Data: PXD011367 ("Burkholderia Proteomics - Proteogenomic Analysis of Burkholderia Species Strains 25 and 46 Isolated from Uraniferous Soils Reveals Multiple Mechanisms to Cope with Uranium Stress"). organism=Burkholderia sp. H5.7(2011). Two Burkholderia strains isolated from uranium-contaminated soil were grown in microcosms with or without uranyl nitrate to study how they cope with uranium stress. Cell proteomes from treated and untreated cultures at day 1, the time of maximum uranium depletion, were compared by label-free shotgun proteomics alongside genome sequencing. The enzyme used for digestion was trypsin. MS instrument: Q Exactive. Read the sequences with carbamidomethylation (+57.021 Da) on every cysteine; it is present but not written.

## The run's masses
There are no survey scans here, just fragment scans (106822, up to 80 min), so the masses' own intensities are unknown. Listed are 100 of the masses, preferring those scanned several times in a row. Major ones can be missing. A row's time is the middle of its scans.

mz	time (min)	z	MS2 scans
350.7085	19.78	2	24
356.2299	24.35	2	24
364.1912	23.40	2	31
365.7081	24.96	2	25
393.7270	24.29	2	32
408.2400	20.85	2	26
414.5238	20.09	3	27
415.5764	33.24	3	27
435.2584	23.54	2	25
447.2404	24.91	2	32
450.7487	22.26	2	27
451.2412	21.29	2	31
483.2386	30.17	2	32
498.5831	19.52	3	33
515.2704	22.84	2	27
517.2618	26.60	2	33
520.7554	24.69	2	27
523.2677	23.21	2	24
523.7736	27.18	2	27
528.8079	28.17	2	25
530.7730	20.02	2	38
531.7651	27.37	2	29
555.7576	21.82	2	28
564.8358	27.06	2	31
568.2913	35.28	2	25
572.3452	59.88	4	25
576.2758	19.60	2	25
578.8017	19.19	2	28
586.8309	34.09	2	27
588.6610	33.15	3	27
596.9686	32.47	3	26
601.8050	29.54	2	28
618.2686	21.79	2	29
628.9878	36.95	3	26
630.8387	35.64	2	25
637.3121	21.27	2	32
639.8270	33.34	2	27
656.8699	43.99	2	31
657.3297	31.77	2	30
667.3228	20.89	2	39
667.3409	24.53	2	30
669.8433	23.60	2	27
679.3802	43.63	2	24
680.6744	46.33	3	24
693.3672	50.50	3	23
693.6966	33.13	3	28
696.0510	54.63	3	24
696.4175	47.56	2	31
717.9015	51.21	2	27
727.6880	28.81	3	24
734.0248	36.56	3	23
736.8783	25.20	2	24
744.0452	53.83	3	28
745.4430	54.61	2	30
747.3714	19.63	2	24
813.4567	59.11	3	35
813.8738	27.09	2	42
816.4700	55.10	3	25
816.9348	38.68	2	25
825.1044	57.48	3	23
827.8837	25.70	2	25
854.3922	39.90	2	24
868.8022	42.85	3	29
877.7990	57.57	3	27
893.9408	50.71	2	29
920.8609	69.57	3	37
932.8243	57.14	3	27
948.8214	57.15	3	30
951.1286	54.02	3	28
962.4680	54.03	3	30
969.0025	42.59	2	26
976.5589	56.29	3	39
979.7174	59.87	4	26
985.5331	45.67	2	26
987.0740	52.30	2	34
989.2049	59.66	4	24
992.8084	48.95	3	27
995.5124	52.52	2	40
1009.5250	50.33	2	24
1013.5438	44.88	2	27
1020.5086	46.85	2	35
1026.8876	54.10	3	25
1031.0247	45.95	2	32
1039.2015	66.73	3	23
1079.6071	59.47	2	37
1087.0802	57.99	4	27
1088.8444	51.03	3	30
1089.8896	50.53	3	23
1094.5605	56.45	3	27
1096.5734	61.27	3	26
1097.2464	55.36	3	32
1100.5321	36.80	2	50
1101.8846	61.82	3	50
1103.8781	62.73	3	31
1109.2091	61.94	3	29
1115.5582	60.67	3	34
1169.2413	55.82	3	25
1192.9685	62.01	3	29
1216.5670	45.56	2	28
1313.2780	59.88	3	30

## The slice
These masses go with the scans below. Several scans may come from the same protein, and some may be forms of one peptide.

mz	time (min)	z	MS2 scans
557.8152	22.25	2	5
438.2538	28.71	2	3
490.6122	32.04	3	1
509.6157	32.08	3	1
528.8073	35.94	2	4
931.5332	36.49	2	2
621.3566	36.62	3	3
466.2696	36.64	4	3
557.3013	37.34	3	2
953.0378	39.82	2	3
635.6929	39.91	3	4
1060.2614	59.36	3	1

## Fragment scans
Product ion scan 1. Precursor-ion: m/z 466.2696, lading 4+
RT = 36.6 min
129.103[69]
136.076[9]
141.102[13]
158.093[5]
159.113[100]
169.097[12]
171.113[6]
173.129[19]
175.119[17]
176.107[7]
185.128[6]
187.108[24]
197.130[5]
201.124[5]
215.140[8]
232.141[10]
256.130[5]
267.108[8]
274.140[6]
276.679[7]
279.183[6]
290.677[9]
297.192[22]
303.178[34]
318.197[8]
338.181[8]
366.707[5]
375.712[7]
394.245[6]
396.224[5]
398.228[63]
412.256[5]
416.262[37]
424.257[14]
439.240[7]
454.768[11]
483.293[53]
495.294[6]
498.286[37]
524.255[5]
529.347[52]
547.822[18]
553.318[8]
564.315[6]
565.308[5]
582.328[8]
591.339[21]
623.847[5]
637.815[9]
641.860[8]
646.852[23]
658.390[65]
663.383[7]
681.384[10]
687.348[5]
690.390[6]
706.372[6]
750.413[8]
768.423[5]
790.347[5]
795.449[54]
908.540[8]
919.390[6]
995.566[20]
Ions assigned: 159.113: a2+; 483.293: b5+; 529.347: y5+; 416.262: y4+; 303.178: y3+; 187.108: b2+; 297.192: b3-H2O+; 591.339: y11++; 173.129: internal-TV-CO; 175.119: y1+; 169.097: b2-H2O+; 232.141: y2+; 290.677: b6++; 641.860: y12++; 338.181: internal-SIH; 582.328: y11-H2O++; 663.383: b7-H2O+; 690.390: y13++; 185.128: internal-IA; 394.245: b4-H2O+; 412.256: b4+; 158.093: y1-NH3+; 201.124: internal-TV
Candidate: SVKPAPTTVSIHDLIAGR (0.99)
From: a variant or close relative of Nitroreductase (WJ53_03045, A0AB73G7I0, Burkholderia ubonensis)

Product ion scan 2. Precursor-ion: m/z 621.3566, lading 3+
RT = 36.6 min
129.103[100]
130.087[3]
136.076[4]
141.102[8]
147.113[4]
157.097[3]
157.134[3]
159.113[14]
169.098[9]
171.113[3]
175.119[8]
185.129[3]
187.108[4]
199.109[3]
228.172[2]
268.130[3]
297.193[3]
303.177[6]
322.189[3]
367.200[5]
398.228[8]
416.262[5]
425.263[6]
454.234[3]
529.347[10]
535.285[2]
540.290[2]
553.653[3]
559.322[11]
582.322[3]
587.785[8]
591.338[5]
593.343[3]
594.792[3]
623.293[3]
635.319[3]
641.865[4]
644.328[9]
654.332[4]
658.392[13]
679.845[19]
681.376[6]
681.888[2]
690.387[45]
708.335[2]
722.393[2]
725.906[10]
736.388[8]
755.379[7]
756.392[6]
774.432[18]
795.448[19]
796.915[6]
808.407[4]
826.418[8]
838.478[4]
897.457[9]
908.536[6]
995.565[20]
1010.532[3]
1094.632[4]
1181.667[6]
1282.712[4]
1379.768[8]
The same neutral mass as scan 1, at another charge and at about the same time. Recurring here: scan 1's b2+, y1+, y3+, y4+, y5+, y11++, y12++ and y13++.
Ions assigned: 690.387: y13++; 774.432: y15++; 159.113: a2+; 559.322: y16+++; 725.906: y14++; 529.347: y5+; 169.098: b2-H2O+; 175.119: y1+; 1379.768: y13+; 303.177: y3+; 681.376: y13-H2O++; 1181.667: y11+; 367.200: internal-PAPT; 416.262: y4+; 591.338: y11++; 838.478: y16++; 187.108: b2+; 1282.712: y12+; 641.865: y12++; 297.193: b3-H2O+
Candidate: SVKPAPTTVSIHDLIAGR (0.99)
From: a variant or close relative of Nitroreductase (WJ53_03045, A0AB73G7I0, Burkholderia ubonensis)

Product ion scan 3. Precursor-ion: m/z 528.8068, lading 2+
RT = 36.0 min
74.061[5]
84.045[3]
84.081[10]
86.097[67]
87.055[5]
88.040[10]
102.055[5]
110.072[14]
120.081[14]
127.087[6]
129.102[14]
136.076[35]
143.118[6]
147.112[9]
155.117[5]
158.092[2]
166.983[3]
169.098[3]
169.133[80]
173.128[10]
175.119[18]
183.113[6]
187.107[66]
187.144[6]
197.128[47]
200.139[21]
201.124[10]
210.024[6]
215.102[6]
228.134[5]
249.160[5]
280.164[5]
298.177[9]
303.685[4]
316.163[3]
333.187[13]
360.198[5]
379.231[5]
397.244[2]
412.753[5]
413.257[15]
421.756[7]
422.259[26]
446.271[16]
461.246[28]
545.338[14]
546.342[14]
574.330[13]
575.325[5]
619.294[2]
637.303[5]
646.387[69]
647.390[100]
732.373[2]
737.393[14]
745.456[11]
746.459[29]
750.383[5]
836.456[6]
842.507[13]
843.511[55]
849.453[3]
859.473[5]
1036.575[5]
Ions assigned: 646.387: y6+; 86.097: imm L/I; 187.107: a2+; 175.119: y1+; 446.271: y4+; 545.338: y5+; 333.187: y3+; 842.507: y8+; 745.456: y7+; 88.040: a1+; 298.177: internal-PVT; 421.756: y8++; 215.102: b2+; 280.164: internal-PVT-H2O; 412.753: y8-H2O++; 74.061: imm T; 316.163: y3-NH3+; 158.092: y1-NH3+; 397.244: internal-VPVT
Candidate: DVPVTVLGTR (0.99)
From: 4-hydroxy-4-methyl-2-oxoglutarate aldolase (WT26_13985, A0A1B4PST8, Burkholderia cepacia)

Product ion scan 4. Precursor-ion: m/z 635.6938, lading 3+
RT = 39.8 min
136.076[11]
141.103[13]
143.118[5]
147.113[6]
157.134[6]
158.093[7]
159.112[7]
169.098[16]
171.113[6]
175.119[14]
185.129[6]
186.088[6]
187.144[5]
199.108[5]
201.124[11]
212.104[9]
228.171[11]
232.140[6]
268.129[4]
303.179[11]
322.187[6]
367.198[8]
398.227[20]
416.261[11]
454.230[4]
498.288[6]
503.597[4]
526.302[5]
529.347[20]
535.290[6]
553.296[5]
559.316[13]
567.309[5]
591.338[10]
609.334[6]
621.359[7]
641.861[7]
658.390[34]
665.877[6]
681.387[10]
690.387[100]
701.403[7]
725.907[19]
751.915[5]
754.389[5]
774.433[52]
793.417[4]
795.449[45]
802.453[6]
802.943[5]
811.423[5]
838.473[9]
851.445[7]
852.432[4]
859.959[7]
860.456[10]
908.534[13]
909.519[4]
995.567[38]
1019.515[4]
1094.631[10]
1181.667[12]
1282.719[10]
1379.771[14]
Compared with scan 1, the neutral mass is about 43.01 Da heavier. The peaks in common include that scan's y1+, y2+, y3+, y4+, y5+, y11++, y12++ and y13++. Moved by the same mass: scan 1's b5+ to 526.302.
Ions assigned: 690.387: y13++; 774.433: y15++; 529.347: y5+; 725.907: y14++; 169.098: b2-H2O+; 1379.771: y13+; 175.119: y1+; 1181.667: y11+; 416.261: y4+; 201.124: internal-TV; 303.179: y3+; 681.387: y13-H2O++; 591.338: y11++; 1282.719: y12+; 367.198: internal-PAPT; 158.093: y1-NH3+; 159.112: a2+; 641.861: y12++; 232.140: y2+; 185.129: internal-IA; 171.113: internal-PT-CO; 157.134: internal-IA-CO; 526.302: b5+; 199.108: internal-PT; 909.519: y17++
Candidate: SVK[+43.0058]PAPTTVSIHDLIAGR (0.75) or [+43.0058]-SVKPAPTTVSIHDLIAGR (0.10)
Localization is not certain.
From: a variant or close relative of Nitroreductase (WJ53_03045, A0AB73G7I0, Burkholderia ubonensis)

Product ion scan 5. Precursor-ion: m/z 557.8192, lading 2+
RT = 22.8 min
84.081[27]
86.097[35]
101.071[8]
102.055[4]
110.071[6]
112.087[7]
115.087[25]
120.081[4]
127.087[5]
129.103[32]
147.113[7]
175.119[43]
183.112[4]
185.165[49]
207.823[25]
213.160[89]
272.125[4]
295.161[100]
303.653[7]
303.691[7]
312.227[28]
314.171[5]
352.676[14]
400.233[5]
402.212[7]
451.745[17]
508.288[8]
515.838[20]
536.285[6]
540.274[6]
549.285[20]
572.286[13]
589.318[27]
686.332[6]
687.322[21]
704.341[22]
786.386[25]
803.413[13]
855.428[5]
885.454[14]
Ions assigned: 295.161: y6++; 213.160: b2+; 185.165: a2+; 175.119: y1+; 86.097: imm L/I; 312.227: b3+; 589.318: y6+; 786.386: y8-NH3+; 704.341: y7+; 687.322: y7-NH3+; 451.745: y9++; 352.676: y7++; 885.454: y9-NH3+; 803.413: y8+; 572.286: y6-NH3+; 508.288: y10++; 402.212: y8++; 112.087: imm R-NH3; 686.332: y7-H2O+; 314.171: internal-VVD; 272.125: internal-VDG
Candidate: VLVVDGGGSRR (0.99)
From: 4-hydroxy-4-methyl-2-oxoglutarate aldolase (WT26_13985, A0A1B4PST8, Burkholderia cepacia)

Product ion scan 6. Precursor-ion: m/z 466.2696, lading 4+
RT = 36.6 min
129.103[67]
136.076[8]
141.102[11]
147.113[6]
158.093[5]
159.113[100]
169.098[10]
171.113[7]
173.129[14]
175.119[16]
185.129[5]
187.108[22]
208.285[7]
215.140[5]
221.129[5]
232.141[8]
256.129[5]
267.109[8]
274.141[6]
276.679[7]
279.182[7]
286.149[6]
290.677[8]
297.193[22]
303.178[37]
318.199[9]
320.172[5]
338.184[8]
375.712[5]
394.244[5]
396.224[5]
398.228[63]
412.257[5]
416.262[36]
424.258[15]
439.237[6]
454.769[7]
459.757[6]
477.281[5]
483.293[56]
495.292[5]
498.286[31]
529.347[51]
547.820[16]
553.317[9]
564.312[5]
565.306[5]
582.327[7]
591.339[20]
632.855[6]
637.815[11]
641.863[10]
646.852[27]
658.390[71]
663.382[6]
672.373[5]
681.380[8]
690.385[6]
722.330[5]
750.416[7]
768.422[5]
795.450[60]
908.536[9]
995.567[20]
The same precursor as scan 1 and at about the same time. Shared peaks include scan 1's y1+, y2+, y3+, y4+, y5+, y11++, y12++ and y13++.
Ions assigned: 159.113: a2+; 483.293: b5+; 529.347: y5+; 303.178: y3+; 416.262: y4+; 187.108: b2+; 297.193: b3-H2O+; 591.339: y11++; 175.119: y1+; 641.863: y12++; 169.098: b2-H2O+; 232.141: y2+; 290.677: b6++; 338.184: internal-SIH; 582.327: y11-H2O++; 690.385: y13++; 286.149: y3-NH3+; 663.382: b7-H2O+; 632.855: y12-H2O++; 412.257: b4+; 185.129: internal-IA; 320.172: internal-SIH-H2O; 394.244: b4-H2O+; 158.093: y1-NH3+
Candidate: SVKPAPTTVSIHDLIAGR (0.99)
From: a variant or close relative of Nitroreductase (WJ53_03045, A0AB73G7I0, Burkholderia ubonensis)

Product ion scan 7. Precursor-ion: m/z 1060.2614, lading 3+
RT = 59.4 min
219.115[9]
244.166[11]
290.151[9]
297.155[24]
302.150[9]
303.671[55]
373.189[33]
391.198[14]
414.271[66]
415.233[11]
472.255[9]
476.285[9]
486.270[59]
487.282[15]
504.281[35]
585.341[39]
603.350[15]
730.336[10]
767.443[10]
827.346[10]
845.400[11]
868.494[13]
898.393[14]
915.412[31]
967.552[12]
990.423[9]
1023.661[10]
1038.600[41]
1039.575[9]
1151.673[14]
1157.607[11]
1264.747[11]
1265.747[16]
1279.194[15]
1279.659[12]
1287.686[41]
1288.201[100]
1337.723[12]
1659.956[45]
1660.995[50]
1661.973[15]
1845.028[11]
Ions assigned: 486.270: b5-H2O+; 1659.956: y16+; 1287.686: y24++; 585.341: b6-H2O+; 504.281: b5+; 373.189: b4-H2O+; 1279.194: y24-NH3++; 603.350: b6+; 391.198: b4+; 1845.028: y18+; 476.285: a5+; 290.151: b3+; 219.115: b2+
Candidate: AFATLVPFNQGWNAPAPVLIAVTAHTLTQK with an M+2 precursor (0.40) or AFATLVPFN[+0.9840]QGWNAPAPVLIAVTAHTLTQK with an M+1 precursor (0.05) or AFATLVPFNQGWN[+0.9840]APAPVLIAVTAHTLTQK with an M+1 precursor (0.05)
The 1 Da shift has two readings: isotope or deamidation.
From: Nitroreductase (WJ53_03045, A0AB73G7I0, Burkholderia ubonensis), if the peptide is right

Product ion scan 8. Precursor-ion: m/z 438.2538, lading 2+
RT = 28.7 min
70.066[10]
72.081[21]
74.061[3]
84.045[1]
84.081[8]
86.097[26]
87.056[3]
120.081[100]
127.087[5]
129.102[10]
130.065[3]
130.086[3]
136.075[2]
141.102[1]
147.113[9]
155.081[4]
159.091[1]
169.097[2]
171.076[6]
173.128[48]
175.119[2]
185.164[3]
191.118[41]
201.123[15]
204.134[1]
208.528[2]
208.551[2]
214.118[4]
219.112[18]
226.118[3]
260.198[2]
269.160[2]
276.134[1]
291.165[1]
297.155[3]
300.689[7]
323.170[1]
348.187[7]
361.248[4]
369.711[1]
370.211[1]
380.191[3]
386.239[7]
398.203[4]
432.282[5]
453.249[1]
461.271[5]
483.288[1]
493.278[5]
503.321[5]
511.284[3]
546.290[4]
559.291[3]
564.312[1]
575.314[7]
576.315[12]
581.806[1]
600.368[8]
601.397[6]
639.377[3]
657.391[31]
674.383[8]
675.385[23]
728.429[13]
Ions assigned: 120.081: imm F; 191.118: a2+; 657.391: y7+; 86.097: imm L/I; 219.112: b2+; 728.429: y8+; 70.066: imm P; 129.102: y1-H2O+; 147.113: y1+; 84.081: imm K-NH3; 600.368: y6+; 300.689: y6++; 503.321: y5+; 432.282: y4+; 127.087: internal-GP-CO; 361.248: y3+; 155.081: internal-GP; 297.155: internal-AGPA; 130.086: y1-NH3+; 226.118: internal-AGP; 74.061: imm T; 639.377: y7-H2O+; 260.198: y2+; 169.097: internal-PA; 141.102: internal-PA-CO; 276.134: b3+
Candidate: FAGPAATLK (0.99)
From: 4-hydroxy-4-methyl-2-oxoglutarate aldolase (WT26_13985, A0A1B4PST8, Burkholderia cepacia)

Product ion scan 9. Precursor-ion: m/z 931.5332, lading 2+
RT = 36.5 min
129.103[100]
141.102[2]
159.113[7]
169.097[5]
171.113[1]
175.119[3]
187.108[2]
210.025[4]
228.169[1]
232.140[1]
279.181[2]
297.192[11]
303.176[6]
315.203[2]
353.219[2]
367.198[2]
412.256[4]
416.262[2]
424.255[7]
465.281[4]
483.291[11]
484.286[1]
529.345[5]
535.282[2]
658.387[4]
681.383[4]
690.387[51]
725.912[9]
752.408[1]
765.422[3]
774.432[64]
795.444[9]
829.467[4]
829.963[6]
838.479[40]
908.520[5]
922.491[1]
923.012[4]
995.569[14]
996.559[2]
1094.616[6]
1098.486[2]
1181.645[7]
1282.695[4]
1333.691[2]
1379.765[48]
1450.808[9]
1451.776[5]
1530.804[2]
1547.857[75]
Same neutral mass as scan 1, at another charge and at about the same time. The peaks in common include scan 1's b4+, b5+, y1+, y2+, y3+, y4+, y5+ and y13++.
Ions assigned: 1547.857: y15+; 774.432: y15++; 690.387: y13++; 1379.765: y13+; 838.479: y16++; 483.291: b5+; 297.192: b3-H2O+; 725.912: y14++; 1450.808: y14+; 159.113: a2+; 303.176: y3+; 829.963: y16-NH3++; 529.345: y5+; 169.097: b2-H2O+; 829.467: y16-H2O++; 465.281: b5-H2O+; 923.012: parent-NH3++; 412.256: b4+; 765.422: b8-NH3+; 175.119: y1+; 416.262: y4+; 367.198: internal-PAPT; 187.108: b2+; 315.203: b3+; 228.169: internal-VK; 232.140: y2+
Candidate: SVKPAPTTVSIHDLIAGR (0.99)
From: a variant or close relative of Nitroreductase (WJ53_03045, A0AB73G7I0, Burkholderia ubonensis)

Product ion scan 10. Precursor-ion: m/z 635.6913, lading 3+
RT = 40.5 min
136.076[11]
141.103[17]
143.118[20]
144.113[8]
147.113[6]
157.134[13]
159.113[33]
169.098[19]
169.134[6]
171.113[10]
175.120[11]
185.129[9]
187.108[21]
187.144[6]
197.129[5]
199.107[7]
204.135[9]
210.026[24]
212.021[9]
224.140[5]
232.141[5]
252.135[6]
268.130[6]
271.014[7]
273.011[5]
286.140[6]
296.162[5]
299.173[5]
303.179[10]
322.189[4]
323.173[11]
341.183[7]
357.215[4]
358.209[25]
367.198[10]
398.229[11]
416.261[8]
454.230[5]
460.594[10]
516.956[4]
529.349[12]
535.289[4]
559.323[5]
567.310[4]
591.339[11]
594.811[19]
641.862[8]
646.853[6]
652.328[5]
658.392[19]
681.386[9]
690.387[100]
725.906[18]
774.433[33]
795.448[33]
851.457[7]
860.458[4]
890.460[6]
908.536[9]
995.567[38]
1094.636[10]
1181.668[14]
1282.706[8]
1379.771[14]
Against scan 9, this peptide measures about 43.00 Da heavier. The peaks in common include scan 9's y2+, y3+, y4+, y5+, y13+, y13++, y14++ and y15++. Moved by the same mass: scan 9's b3+ to 358.209.
Ions assigned: 690.387: y13++; 159.113: a2+; 774.433: y15++; 358.209: b3+; 187.108: b2+; 169.098: b2-H2O+; 725.906: y14++; 1379.771: y13+; 1181.668: y11+; 157.134: internal-IA-CO; 529.349: y5+; 591.339: y11++; 175.120: y1+; 303.179: y3+; 367.198: internal-PAPT; 171.113: internal-PT-CO; 681.386: y13-H2O++; 185.129: internal-IA; 641.862: y12++; 1282.706: y12+; 416.261: y4+; 341.183: b3-NH3+; 199.107: internal-PT; 232.141: y2+
Candidate: SVK[+43.0058]PAPTTVSIHDLIAGR (0.90)
From: a variant or close relative of Nitroreductase (WJ53_03045, A0AB73G7I0, Burkholderia ubonensis)

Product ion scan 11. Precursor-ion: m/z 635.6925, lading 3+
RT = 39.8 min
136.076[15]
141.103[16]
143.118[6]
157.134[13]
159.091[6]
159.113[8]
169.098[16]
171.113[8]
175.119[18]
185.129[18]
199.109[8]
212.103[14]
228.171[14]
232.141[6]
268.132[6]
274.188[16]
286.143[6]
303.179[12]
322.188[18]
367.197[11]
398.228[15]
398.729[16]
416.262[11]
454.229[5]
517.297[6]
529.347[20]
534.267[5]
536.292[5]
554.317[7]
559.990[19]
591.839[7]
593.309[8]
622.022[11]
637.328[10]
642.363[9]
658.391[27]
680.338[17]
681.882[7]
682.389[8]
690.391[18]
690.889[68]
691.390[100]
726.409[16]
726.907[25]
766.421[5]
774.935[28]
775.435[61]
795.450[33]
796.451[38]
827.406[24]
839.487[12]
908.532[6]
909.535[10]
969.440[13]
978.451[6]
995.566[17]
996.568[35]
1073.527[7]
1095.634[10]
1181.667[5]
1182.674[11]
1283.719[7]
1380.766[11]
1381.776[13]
Ions assigned: 529.347: y5+; 690.391: y13++; 175.119: y1+; 169.098: b2-H2O+; 303.179: y3+; 416.262: y4+; 159.113: a2+; 232.141: y2+; 1181.667: y11+
Candidate: SVK[+43.0058]PAPTTVSIHDLIAGR (0.30) or [+43.0058]-SVKPAPTTVSIHDLIAGR (0.10)
Localization is not certain.
From: a variant or close relative of Nitroreductase (WJ53_03045, A0AB73G7I0, Burkholderia ubonensis), if the peptide is right

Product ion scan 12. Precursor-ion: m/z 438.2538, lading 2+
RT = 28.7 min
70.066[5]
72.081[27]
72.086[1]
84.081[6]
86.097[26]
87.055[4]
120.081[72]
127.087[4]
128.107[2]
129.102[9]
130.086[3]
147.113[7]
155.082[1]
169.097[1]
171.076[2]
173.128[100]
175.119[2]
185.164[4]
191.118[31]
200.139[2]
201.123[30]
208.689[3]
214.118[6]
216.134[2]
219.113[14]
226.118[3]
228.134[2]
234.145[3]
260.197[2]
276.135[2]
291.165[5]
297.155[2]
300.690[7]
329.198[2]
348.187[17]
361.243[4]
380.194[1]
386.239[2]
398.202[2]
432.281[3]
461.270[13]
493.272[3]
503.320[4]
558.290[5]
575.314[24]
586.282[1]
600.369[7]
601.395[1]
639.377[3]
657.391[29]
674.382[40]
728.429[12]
Same precursor as scan 8 and at about the same time. Shared peaks include scan 8's y2+, y3+, y4+, y5+, y6+, y6++, y7+ and y8+.
Ions assigned: 120.081: imm F; 191.118: a2+; 657.391: y7+; 86.097: imm L/I; 219.113: b2+; 728.429: y8+; 129.102: y1-H2O+; 147.113: y1+; 300.690: y6++; 600.369: y6+; 84.081: imm K-NH3; 70.066: imm P; 127.087: internal-GP-CO; 503.320: y5+; 361.243: y3+; 432.281: y4+; 130.086: y1-NH3+; 226.118: internal-AGP; 639.377: y7-H2O+; 297.155: internal-AGPA; 260.197: y2+; 329.198: y7++; 276.135: b3+; 169.097: internal-PA; 155.082: internal-GP
Candidate: FAGPAATLK (0.99)
From: 4-hydroxy-4-methyl-2-oxoglutarate aldolase (WT26_13985, A0A1B4PST8, Burkholderia cepacia)

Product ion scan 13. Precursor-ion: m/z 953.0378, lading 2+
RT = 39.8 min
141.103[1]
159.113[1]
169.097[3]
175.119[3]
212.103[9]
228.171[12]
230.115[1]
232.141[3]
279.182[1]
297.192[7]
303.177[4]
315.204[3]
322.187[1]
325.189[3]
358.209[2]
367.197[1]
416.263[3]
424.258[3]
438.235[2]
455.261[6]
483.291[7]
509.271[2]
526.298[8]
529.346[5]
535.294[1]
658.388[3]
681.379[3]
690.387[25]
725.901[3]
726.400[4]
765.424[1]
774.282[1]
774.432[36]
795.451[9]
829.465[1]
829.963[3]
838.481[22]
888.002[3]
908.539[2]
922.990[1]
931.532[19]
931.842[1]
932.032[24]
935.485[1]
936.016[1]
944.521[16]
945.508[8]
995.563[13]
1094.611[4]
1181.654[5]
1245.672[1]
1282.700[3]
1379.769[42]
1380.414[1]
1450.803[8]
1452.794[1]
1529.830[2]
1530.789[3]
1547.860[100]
Same neutral mass as scan 10, at another charge. A modification may sit on another residue here, which would move the fragments between the two sites. Shared peaks include that scan's y4+, y5+, y11+, y12+, y13+, y13++, y14++ and y15++.
Ions assigned: 1547.860: y15+; 1379.769: y13+; 774.432: y15++; 690.387: y13++; 838.481: y16++; 944.521: parent-NH3++; 228.171: internal-VK; 212.103: b2-H2O+; 1450.803: y14+; 526.298: b5+; 297.192: internal-KPA; 455.261: b4+; 529.346: y5+; 1181.654: y11+; 303.177: y3+; 726.400: y14++ isotope; 725.901: y14++; 1282.700: y12+; 232.141: y2+; 169.097: internal-PA; 829.963: y16-NH3++; 888.002: y17++; 175.119: y1+; 681.379: y13-H2O++; 416.263: y4+; 509.271: b5-NH3+; 358.209: b3+; 438.235: b4-NH3+; 1529.830: y15-H2O+; 141.103: internal-PA-CO; 367.197: internal-PAPT; 230.115: b2+; 765.424: y15-H2O++; 829.465: y16-H2O++
Candidate: [+43.0058]-SVKPAPTTVSIHDLIAGR (0.90)
From: a variant or close relative of Nitroreductase (WJ53_03045, A0AB73G7I0, Burkholderia ubonensis)

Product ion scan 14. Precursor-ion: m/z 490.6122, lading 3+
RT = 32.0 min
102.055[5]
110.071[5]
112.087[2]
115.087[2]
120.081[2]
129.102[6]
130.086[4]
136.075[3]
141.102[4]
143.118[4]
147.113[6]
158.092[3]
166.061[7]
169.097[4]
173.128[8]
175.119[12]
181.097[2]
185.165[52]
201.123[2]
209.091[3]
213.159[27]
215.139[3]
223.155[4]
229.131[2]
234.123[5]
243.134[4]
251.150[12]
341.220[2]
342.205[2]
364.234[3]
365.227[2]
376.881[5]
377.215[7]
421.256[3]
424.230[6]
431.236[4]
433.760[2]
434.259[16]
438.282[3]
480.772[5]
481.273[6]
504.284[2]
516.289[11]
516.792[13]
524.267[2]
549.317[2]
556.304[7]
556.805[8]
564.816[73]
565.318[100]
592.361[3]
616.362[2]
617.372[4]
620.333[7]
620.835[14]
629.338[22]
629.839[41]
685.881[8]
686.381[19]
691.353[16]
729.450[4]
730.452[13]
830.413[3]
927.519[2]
Ions assigned: 565.318: y11++ isotope; 564.816: y11++; 185.165: a2+; 213.159: b2+; 629.338: y12++; 691.353: y7+; 516.792: y10++ isotope; 175.119: y1+; 516.289: y10++; 685.881: y13++; 556.805: y11-NH3++ isotope; 556.304: y11-NH3++; 620.333: y12-H2O++; 377.215: y11+++ isotope; 424.230: y8++; 102.055: imm E; 376.881: y11+++; 480.772: y9++; 431.236: y5+; 169.097: internal-PA; 243.134: internal-LE; 141.102: internal-PA-CO; 215.139: internal-LE-CO; 438.282: internal-PALR; 158.092: y1-NH3+; 136.075: imm Y; 229.131: y2-NH3+; 112.087: imm R-NH3; 342.205: b3+
Candidate: VLEPALRPYGGAAR (0.99)
From: 4-hydroxy-4-methyl-2-oxoglutarate aldolase (WT26_13985, A0A1B4PST8, Burkholderia cepacia)

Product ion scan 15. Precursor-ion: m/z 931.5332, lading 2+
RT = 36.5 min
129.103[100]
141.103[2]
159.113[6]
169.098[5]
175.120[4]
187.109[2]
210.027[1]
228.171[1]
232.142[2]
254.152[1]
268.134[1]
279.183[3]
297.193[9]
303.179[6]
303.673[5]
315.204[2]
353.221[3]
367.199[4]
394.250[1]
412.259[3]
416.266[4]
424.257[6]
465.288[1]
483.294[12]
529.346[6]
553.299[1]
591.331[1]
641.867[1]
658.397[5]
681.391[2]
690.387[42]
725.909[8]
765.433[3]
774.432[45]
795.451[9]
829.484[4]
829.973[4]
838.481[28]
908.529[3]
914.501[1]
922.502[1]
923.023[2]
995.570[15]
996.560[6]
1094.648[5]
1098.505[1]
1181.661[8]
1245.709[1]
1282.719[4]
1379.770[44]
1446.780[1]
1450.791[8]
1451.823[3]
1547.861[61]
Same precursor as scan 9 and at about the same time. The peaks in common include scan 9's y5+, y13+, y13++, y14+, y14++, y15+, y15++ and y16++.
Ions assigned: 1547.861: y15+; 774.432: y15++; 1379.770: y13+; 690.387: y13++; 838.481: y16++; 483.294: b5+; 297.193: b3-H2O+; 725.909: y14++; 1450.791: y14+; 1181.661: y11+; 529.346: y5+; 159.113: a2+; 303.179: y3+; 169.098: b2-H2O+; 1282.719: y12+; 829.484: y16-H2O++; 829.973: y16-NH3++; 367.199: internal-PAPT; 175.120: y1+; 416.266: y4+; 412.259: b4+; 765.433: y15-H2O++; 681.391: b7+; 232.142: y2+; 923.023: parent-NH3++; 315.204: b3+; 187.109: b2+; 465.288: b5-H2O+; 641.867: y12++; 228.171: internal-VK; 1446.780: b14+; 591.331: y11++; 394.250: b4-H2O+
Candidate: SVKPAPTTVSIHDLIAGR (0.99)
From: a variant or close relative of Nitroreductase (WJ53_03045, A0AB73G7I0, Burkholderia ubonensis)

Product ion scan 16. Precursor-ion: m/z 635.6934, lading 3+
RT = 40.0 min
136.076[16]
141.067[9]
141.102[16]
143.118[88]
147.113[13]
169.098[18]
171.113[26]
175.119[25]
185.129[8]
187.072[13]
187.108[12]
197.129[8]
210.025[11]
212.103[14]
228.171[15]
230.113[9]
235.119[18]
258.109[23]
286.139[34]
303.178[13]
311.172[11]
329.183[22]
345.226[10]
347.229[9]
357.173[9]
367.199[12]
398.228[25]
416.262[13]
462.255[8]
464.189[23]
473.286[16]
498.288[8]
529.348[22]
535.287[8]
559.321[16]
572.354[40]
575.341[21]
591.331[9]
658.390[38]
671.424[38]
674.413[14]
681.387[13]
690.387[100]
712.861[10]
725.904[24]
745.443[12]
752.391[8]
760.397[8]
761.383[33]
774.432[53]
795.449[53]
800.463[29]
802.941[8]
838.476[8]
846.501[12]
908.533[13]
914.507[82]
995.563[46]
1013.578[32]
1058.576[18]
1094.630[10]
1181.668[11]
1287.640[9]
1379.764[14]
The same neutral mass as scan 13, in a different charge state and at about the same time. A modification may sit on another residue here, which would move the fragments between the two sites. The peaks in common include scan 13's y3+, y4+, y5+, y11+, y13+, y13++, y14++ and y15++.
Ions assigned: 690.387: y13++; 774.432: y15++; 175.119: y1+; 725.904: y14++; 529.348: y5+; 169.098: b2-H2O+; 1379.764: y13+; 681.387: y13-H2O++; 303.178: y3+; 416.262: y4+; 367.199: internal-PAPT; 187.108: b2+; 1181.668: y11+; 591.331: y11++
Candidate: SVK[+43.0058]PAPTTVSIHDLIAGR (0.55) or [+43.0058]-SVKPAPTTVSIHDLIAGR (0.35)
Localization is not certain.
From: a variant or close relative of Nitroreductase (WJ53_03045, A0AB73G7I0, Burkholderia ubonensis)

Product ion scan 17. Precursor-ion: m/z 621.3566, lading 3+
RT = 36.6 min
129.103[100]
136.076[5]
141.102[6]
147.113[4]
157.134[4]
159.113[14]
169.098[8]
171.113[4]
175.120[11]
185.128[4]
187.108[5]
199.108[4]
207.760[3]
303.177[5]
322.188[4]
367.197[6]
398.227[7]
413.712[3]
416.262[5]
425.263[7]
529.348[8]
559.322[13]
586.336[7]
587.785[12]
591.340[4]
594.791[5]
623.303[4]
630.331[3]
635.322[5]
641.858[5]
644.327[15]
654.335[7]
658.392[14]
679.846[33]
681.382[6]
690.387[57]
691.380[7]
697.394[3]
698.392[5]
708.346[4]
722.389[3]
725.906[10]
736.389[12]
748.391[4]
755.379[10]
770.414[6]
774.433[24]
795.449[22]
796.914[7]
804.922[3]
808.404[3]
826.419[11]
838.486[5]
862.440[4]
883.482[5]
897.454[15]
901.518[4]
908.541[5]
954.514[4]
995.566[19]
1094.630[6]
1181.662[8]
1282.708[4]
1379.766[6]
Same precursor as scan 2 and at about the same time. The peaks in common include that scan's y12+, y12++, y13+, y13++, y14++, y15++, y16++ and y16+++.
Ions assigned: 690.387: y13++; 774.433: y15++; 159.113: a2+; 559.322: y16+++; 175.120: y1+; 725.906: y14++; 169.098: b2-H2O+; 529.348: y5+; 1181.662: y11+; 1379.766: y13+; 367.197: internal-PAPT; 838.486: y16++; 303.177: y3+; 187.108: b2+; 641.858: y12++; 416.262: y4+; 591.340: y11++; 1282.708: y12+
Candidate: SVKPAPTTVSIHDLIAGR (0.99)
From: a variant or close relative of Nitroreductase (WJ53_03045, A0AB73G7I0, Burkholderia ubonensis)

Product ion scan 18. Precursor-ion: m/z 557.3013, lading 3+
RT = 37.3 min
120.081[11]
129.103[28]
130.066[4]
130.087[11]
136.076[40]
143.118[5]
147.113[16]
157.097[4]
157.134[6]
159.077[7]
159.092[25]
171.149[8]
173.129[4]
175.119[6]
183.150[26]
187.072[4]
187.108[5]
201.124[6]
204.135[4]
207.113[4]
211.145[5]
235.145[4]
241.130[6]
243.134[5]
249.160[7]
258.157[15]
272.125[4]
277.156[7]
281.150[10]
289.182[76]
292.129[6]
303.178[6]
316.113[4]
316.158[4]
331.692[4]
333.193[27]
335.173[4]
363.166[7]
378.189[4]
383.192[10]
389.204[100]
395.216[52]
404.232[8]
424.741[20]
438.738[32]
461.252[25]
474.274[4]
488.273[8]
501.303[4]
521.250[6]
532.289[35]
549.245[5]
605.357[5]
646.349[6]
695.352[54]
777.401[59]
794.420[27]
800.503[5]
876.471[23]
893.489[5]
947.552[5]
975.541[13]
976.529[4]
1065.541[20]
Ions assigned: 389.204: b7++; 777.401: b7+; 695.352: y6+; 395.216: b3+; 136.076: imm Y; 532.289: y5+; 438.738: b8++; 129.103: y1-H2O+; 794.420: y7+; 333.193: y2+; 183.150: internal-PI-CO; 159.092: imm W; 461.252: y4+; 876.471: b8+; 1065.541: y10+; 147.113: y1+; 258.157: b2+; 975.541: b9+; 130.087: y1-NH3+; 383.192: internal-PIGD; 488.273: b9++; 404.232: y3+; 363.166: internal-YAGA; 241.130: b2-NH3+; 303.178: b5++; 292.129: internal-YAG; 605.357: b5+; 211.145: internal-PI; 893.489: y8+; 272.125: internal-GDV; 331.692: b6++; 378.189: b3-NH3+
Candidate: TRHPIGDVVYAGAWK (0.99)
From: Nitroreductase (WJ53_03045, A0AB73G7I0, Burkholderia ubonensis)

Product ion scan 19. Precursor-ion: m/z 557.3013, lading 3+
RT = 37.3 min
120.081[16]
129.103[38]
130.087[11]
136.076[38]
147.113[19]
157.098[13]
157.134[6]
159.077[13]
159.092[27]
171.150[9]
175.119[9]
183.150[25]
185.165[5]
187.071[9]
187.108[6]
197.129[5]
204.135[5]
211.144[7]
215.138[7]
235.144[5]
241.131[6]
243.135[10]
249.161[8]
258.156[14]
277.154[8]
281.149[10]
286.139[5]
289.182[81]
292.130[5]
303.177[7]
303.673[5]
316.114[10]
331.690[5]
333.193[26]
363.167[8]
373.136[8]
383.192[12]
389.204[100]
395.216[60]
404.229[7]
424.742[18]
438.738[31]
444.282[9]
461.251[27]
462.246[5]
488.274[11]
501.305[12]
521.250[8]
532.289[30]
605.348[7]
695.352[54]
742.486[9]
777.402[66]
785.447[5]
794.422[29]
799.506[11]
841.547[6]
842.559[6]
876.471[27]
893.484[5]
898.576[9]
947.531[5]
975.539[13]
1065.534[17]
The same precursor as scan 18 and at about the same time. Recurring here: scan 18's y2+, y3+, y4+, y5+, y6+, y7+, y8+ and y10+.
Ions assigned: 389.204: b7++; 777.402: b7+; 395.216: b3+; 695.352: y6+; 129.103: y1-H2O+; 136.076: imm Y; 438.738: b8++; 532.289: y5+; 794.422: y7+; 876.471: b8+; 159.092: imm W; 461.251: y4+; 333.193: y2+; 183.150: internal-PI-CO; 147.113: y1+; 1065.534: y10+; 258.156: b2+; 975.539: b9+; 383.192: internal-PIGD; 130.087: y1-NH3+; 488.274: b9++; 363.167: internal-YAGA; 303.177: b5++; 211.144: internal-PI; 605.348: b5+; 404.229: y3+; 241.131: b2-NH3+; 331.690: b6++; 893.484: y8+; 292.130: internal-YAG; 286.139: internal-IGD
Candidate: TRHPIGDVVYAGAWK (0.99)
From: Nitroreductase (WJ53_03045, A0AB73G7I0, Burkholderia ubonensis)

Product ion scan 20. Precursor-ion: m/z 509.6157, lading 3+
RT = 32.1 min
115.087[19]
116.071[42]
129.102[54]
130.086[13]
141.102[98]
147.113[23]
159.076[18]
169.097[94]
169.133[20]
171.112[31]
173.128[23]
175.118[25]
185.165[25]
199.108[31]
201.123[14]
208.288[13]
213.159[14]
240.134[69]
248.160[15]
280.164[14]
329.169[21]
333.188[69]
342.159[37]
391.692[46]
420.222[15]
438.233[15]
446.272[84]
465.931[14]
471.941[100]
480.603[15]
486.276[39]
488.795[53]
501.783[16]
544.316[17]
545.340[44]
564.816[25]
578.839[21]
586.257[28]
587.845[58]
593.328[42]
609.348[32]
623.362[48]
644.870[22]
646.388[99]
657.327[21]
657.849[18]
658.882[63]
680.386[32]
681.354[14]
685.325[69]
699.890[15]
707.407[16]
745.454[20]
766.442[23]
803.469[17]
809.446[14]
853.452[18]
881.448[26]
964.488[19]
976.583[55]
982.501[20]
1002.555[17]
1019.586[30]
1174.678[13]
Against scan 3, the neutral mass is about 470.23 Da heavier. Shared peaks include scan 3's y1+, y3+, y4+, y5+, y6+ and y7+. Shifted by that mass: scan 3's b2+ to 685.325 (b7+ here).
Ions assigned: 646.388: y6+; 446.272: y4+; 685.325: b7+; 333.188: y3+; 391.692: b8++; 545.340: y5+; 586.257: b6+; 881.448: b9+; 175.118: y1+; 657.327: a7+; 982.501: b10+; 745.454: y7+; 964.488: b10-H2O+; 853.452: a9+; 699.890: y13++
Candidate: GAGERDVPVTVLGTR (0.99)
From: 4-hydroxy-4-methyl-2-oxoglutarate aldolase (WT26_13985, A0A1B4PST8, Burkholderia cepacia)

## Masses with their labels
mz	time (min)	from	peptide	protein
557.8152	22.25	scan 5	VLVVDGGGSRR	4-hydroxy-4-methyl-2-oxoglutarate aldolase (A0A1B4PST8)
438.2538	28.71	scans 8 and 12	FAGPAATLK	4-hydroxy-4-methyl-2-oxoglutarate aldolase (A0A1B4PST8)
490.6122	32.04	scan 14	VLEPALRPYGGAAR	4-hydroxy-4-methyl-2-oxoglutarate aldolase (A0A1B4PST8)
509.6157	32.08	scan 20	GAGERDVPVTVLGTR	4-hydroxy-4-methyl-2-oxoglutarate aldolase (A0A1B4PST8)
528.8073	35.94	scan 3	DVPVTVLGTR	4-hydroxy-4-methyl-2-oxoglutarate aldolase (A0A1B4PST8)
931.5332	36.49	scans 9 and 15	SVKPAPTTVSIHDLIAGR	a variant or close relative of Nitroreductase (A0AB73G7I0)
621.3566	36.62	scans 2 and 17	SVKPAPTTVSIHDLIAGR	a variant or close relative of Nitroreductase (A0AB73G7I0)
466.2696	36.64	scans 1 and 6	SVKPAPTTVSIHDLIAGR	a variant or close relative of Nitroreductase (A0AB73G7I0)
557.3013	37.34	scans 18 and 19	TRHPIGDVVYAGAWK	Nitroreductase (A0AB73G7I0)
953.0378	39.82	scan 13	[+43.0058]-SVKPAPTTVSIHDLIAGR	a variant or close relative of Nitroreductase (A0AB73G7I0)
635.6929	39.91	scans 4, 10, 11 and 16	SVK[+43.0058]PAPTTVSIHDLIAGR	a variant or close relative of Nitroreductase (A0AB73G7I0)
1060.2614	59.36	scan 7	AFATLVPFNQGWNAPAPVLIAVTAHTLTQK with an M+2 precursor (only a guess)	Nitroreductase (A0AB73G7I0), if the peptide is right

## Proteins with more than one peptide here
- Scans 1, 2, 4, 6, 9, 10, 13, 15, 16, 17, 18 and 19: 2 peptides of Nitroreductase (WJ53_03045, A0AB73G7I0, Burkholderia ubonensis) or of its close relatives. Scans 7 and 11 may belong here too.
- Scans 3, 5, 8, 12, 14 and 20: 5 peptides of 4-hydroxy-4-methyl-2-oxoglutarate aldolase (WT26_13985, A0A1B4PST8, Burkholderia cepacia). These scans cover residues 24-46, 66-76 and 129-143 of its 165 residues.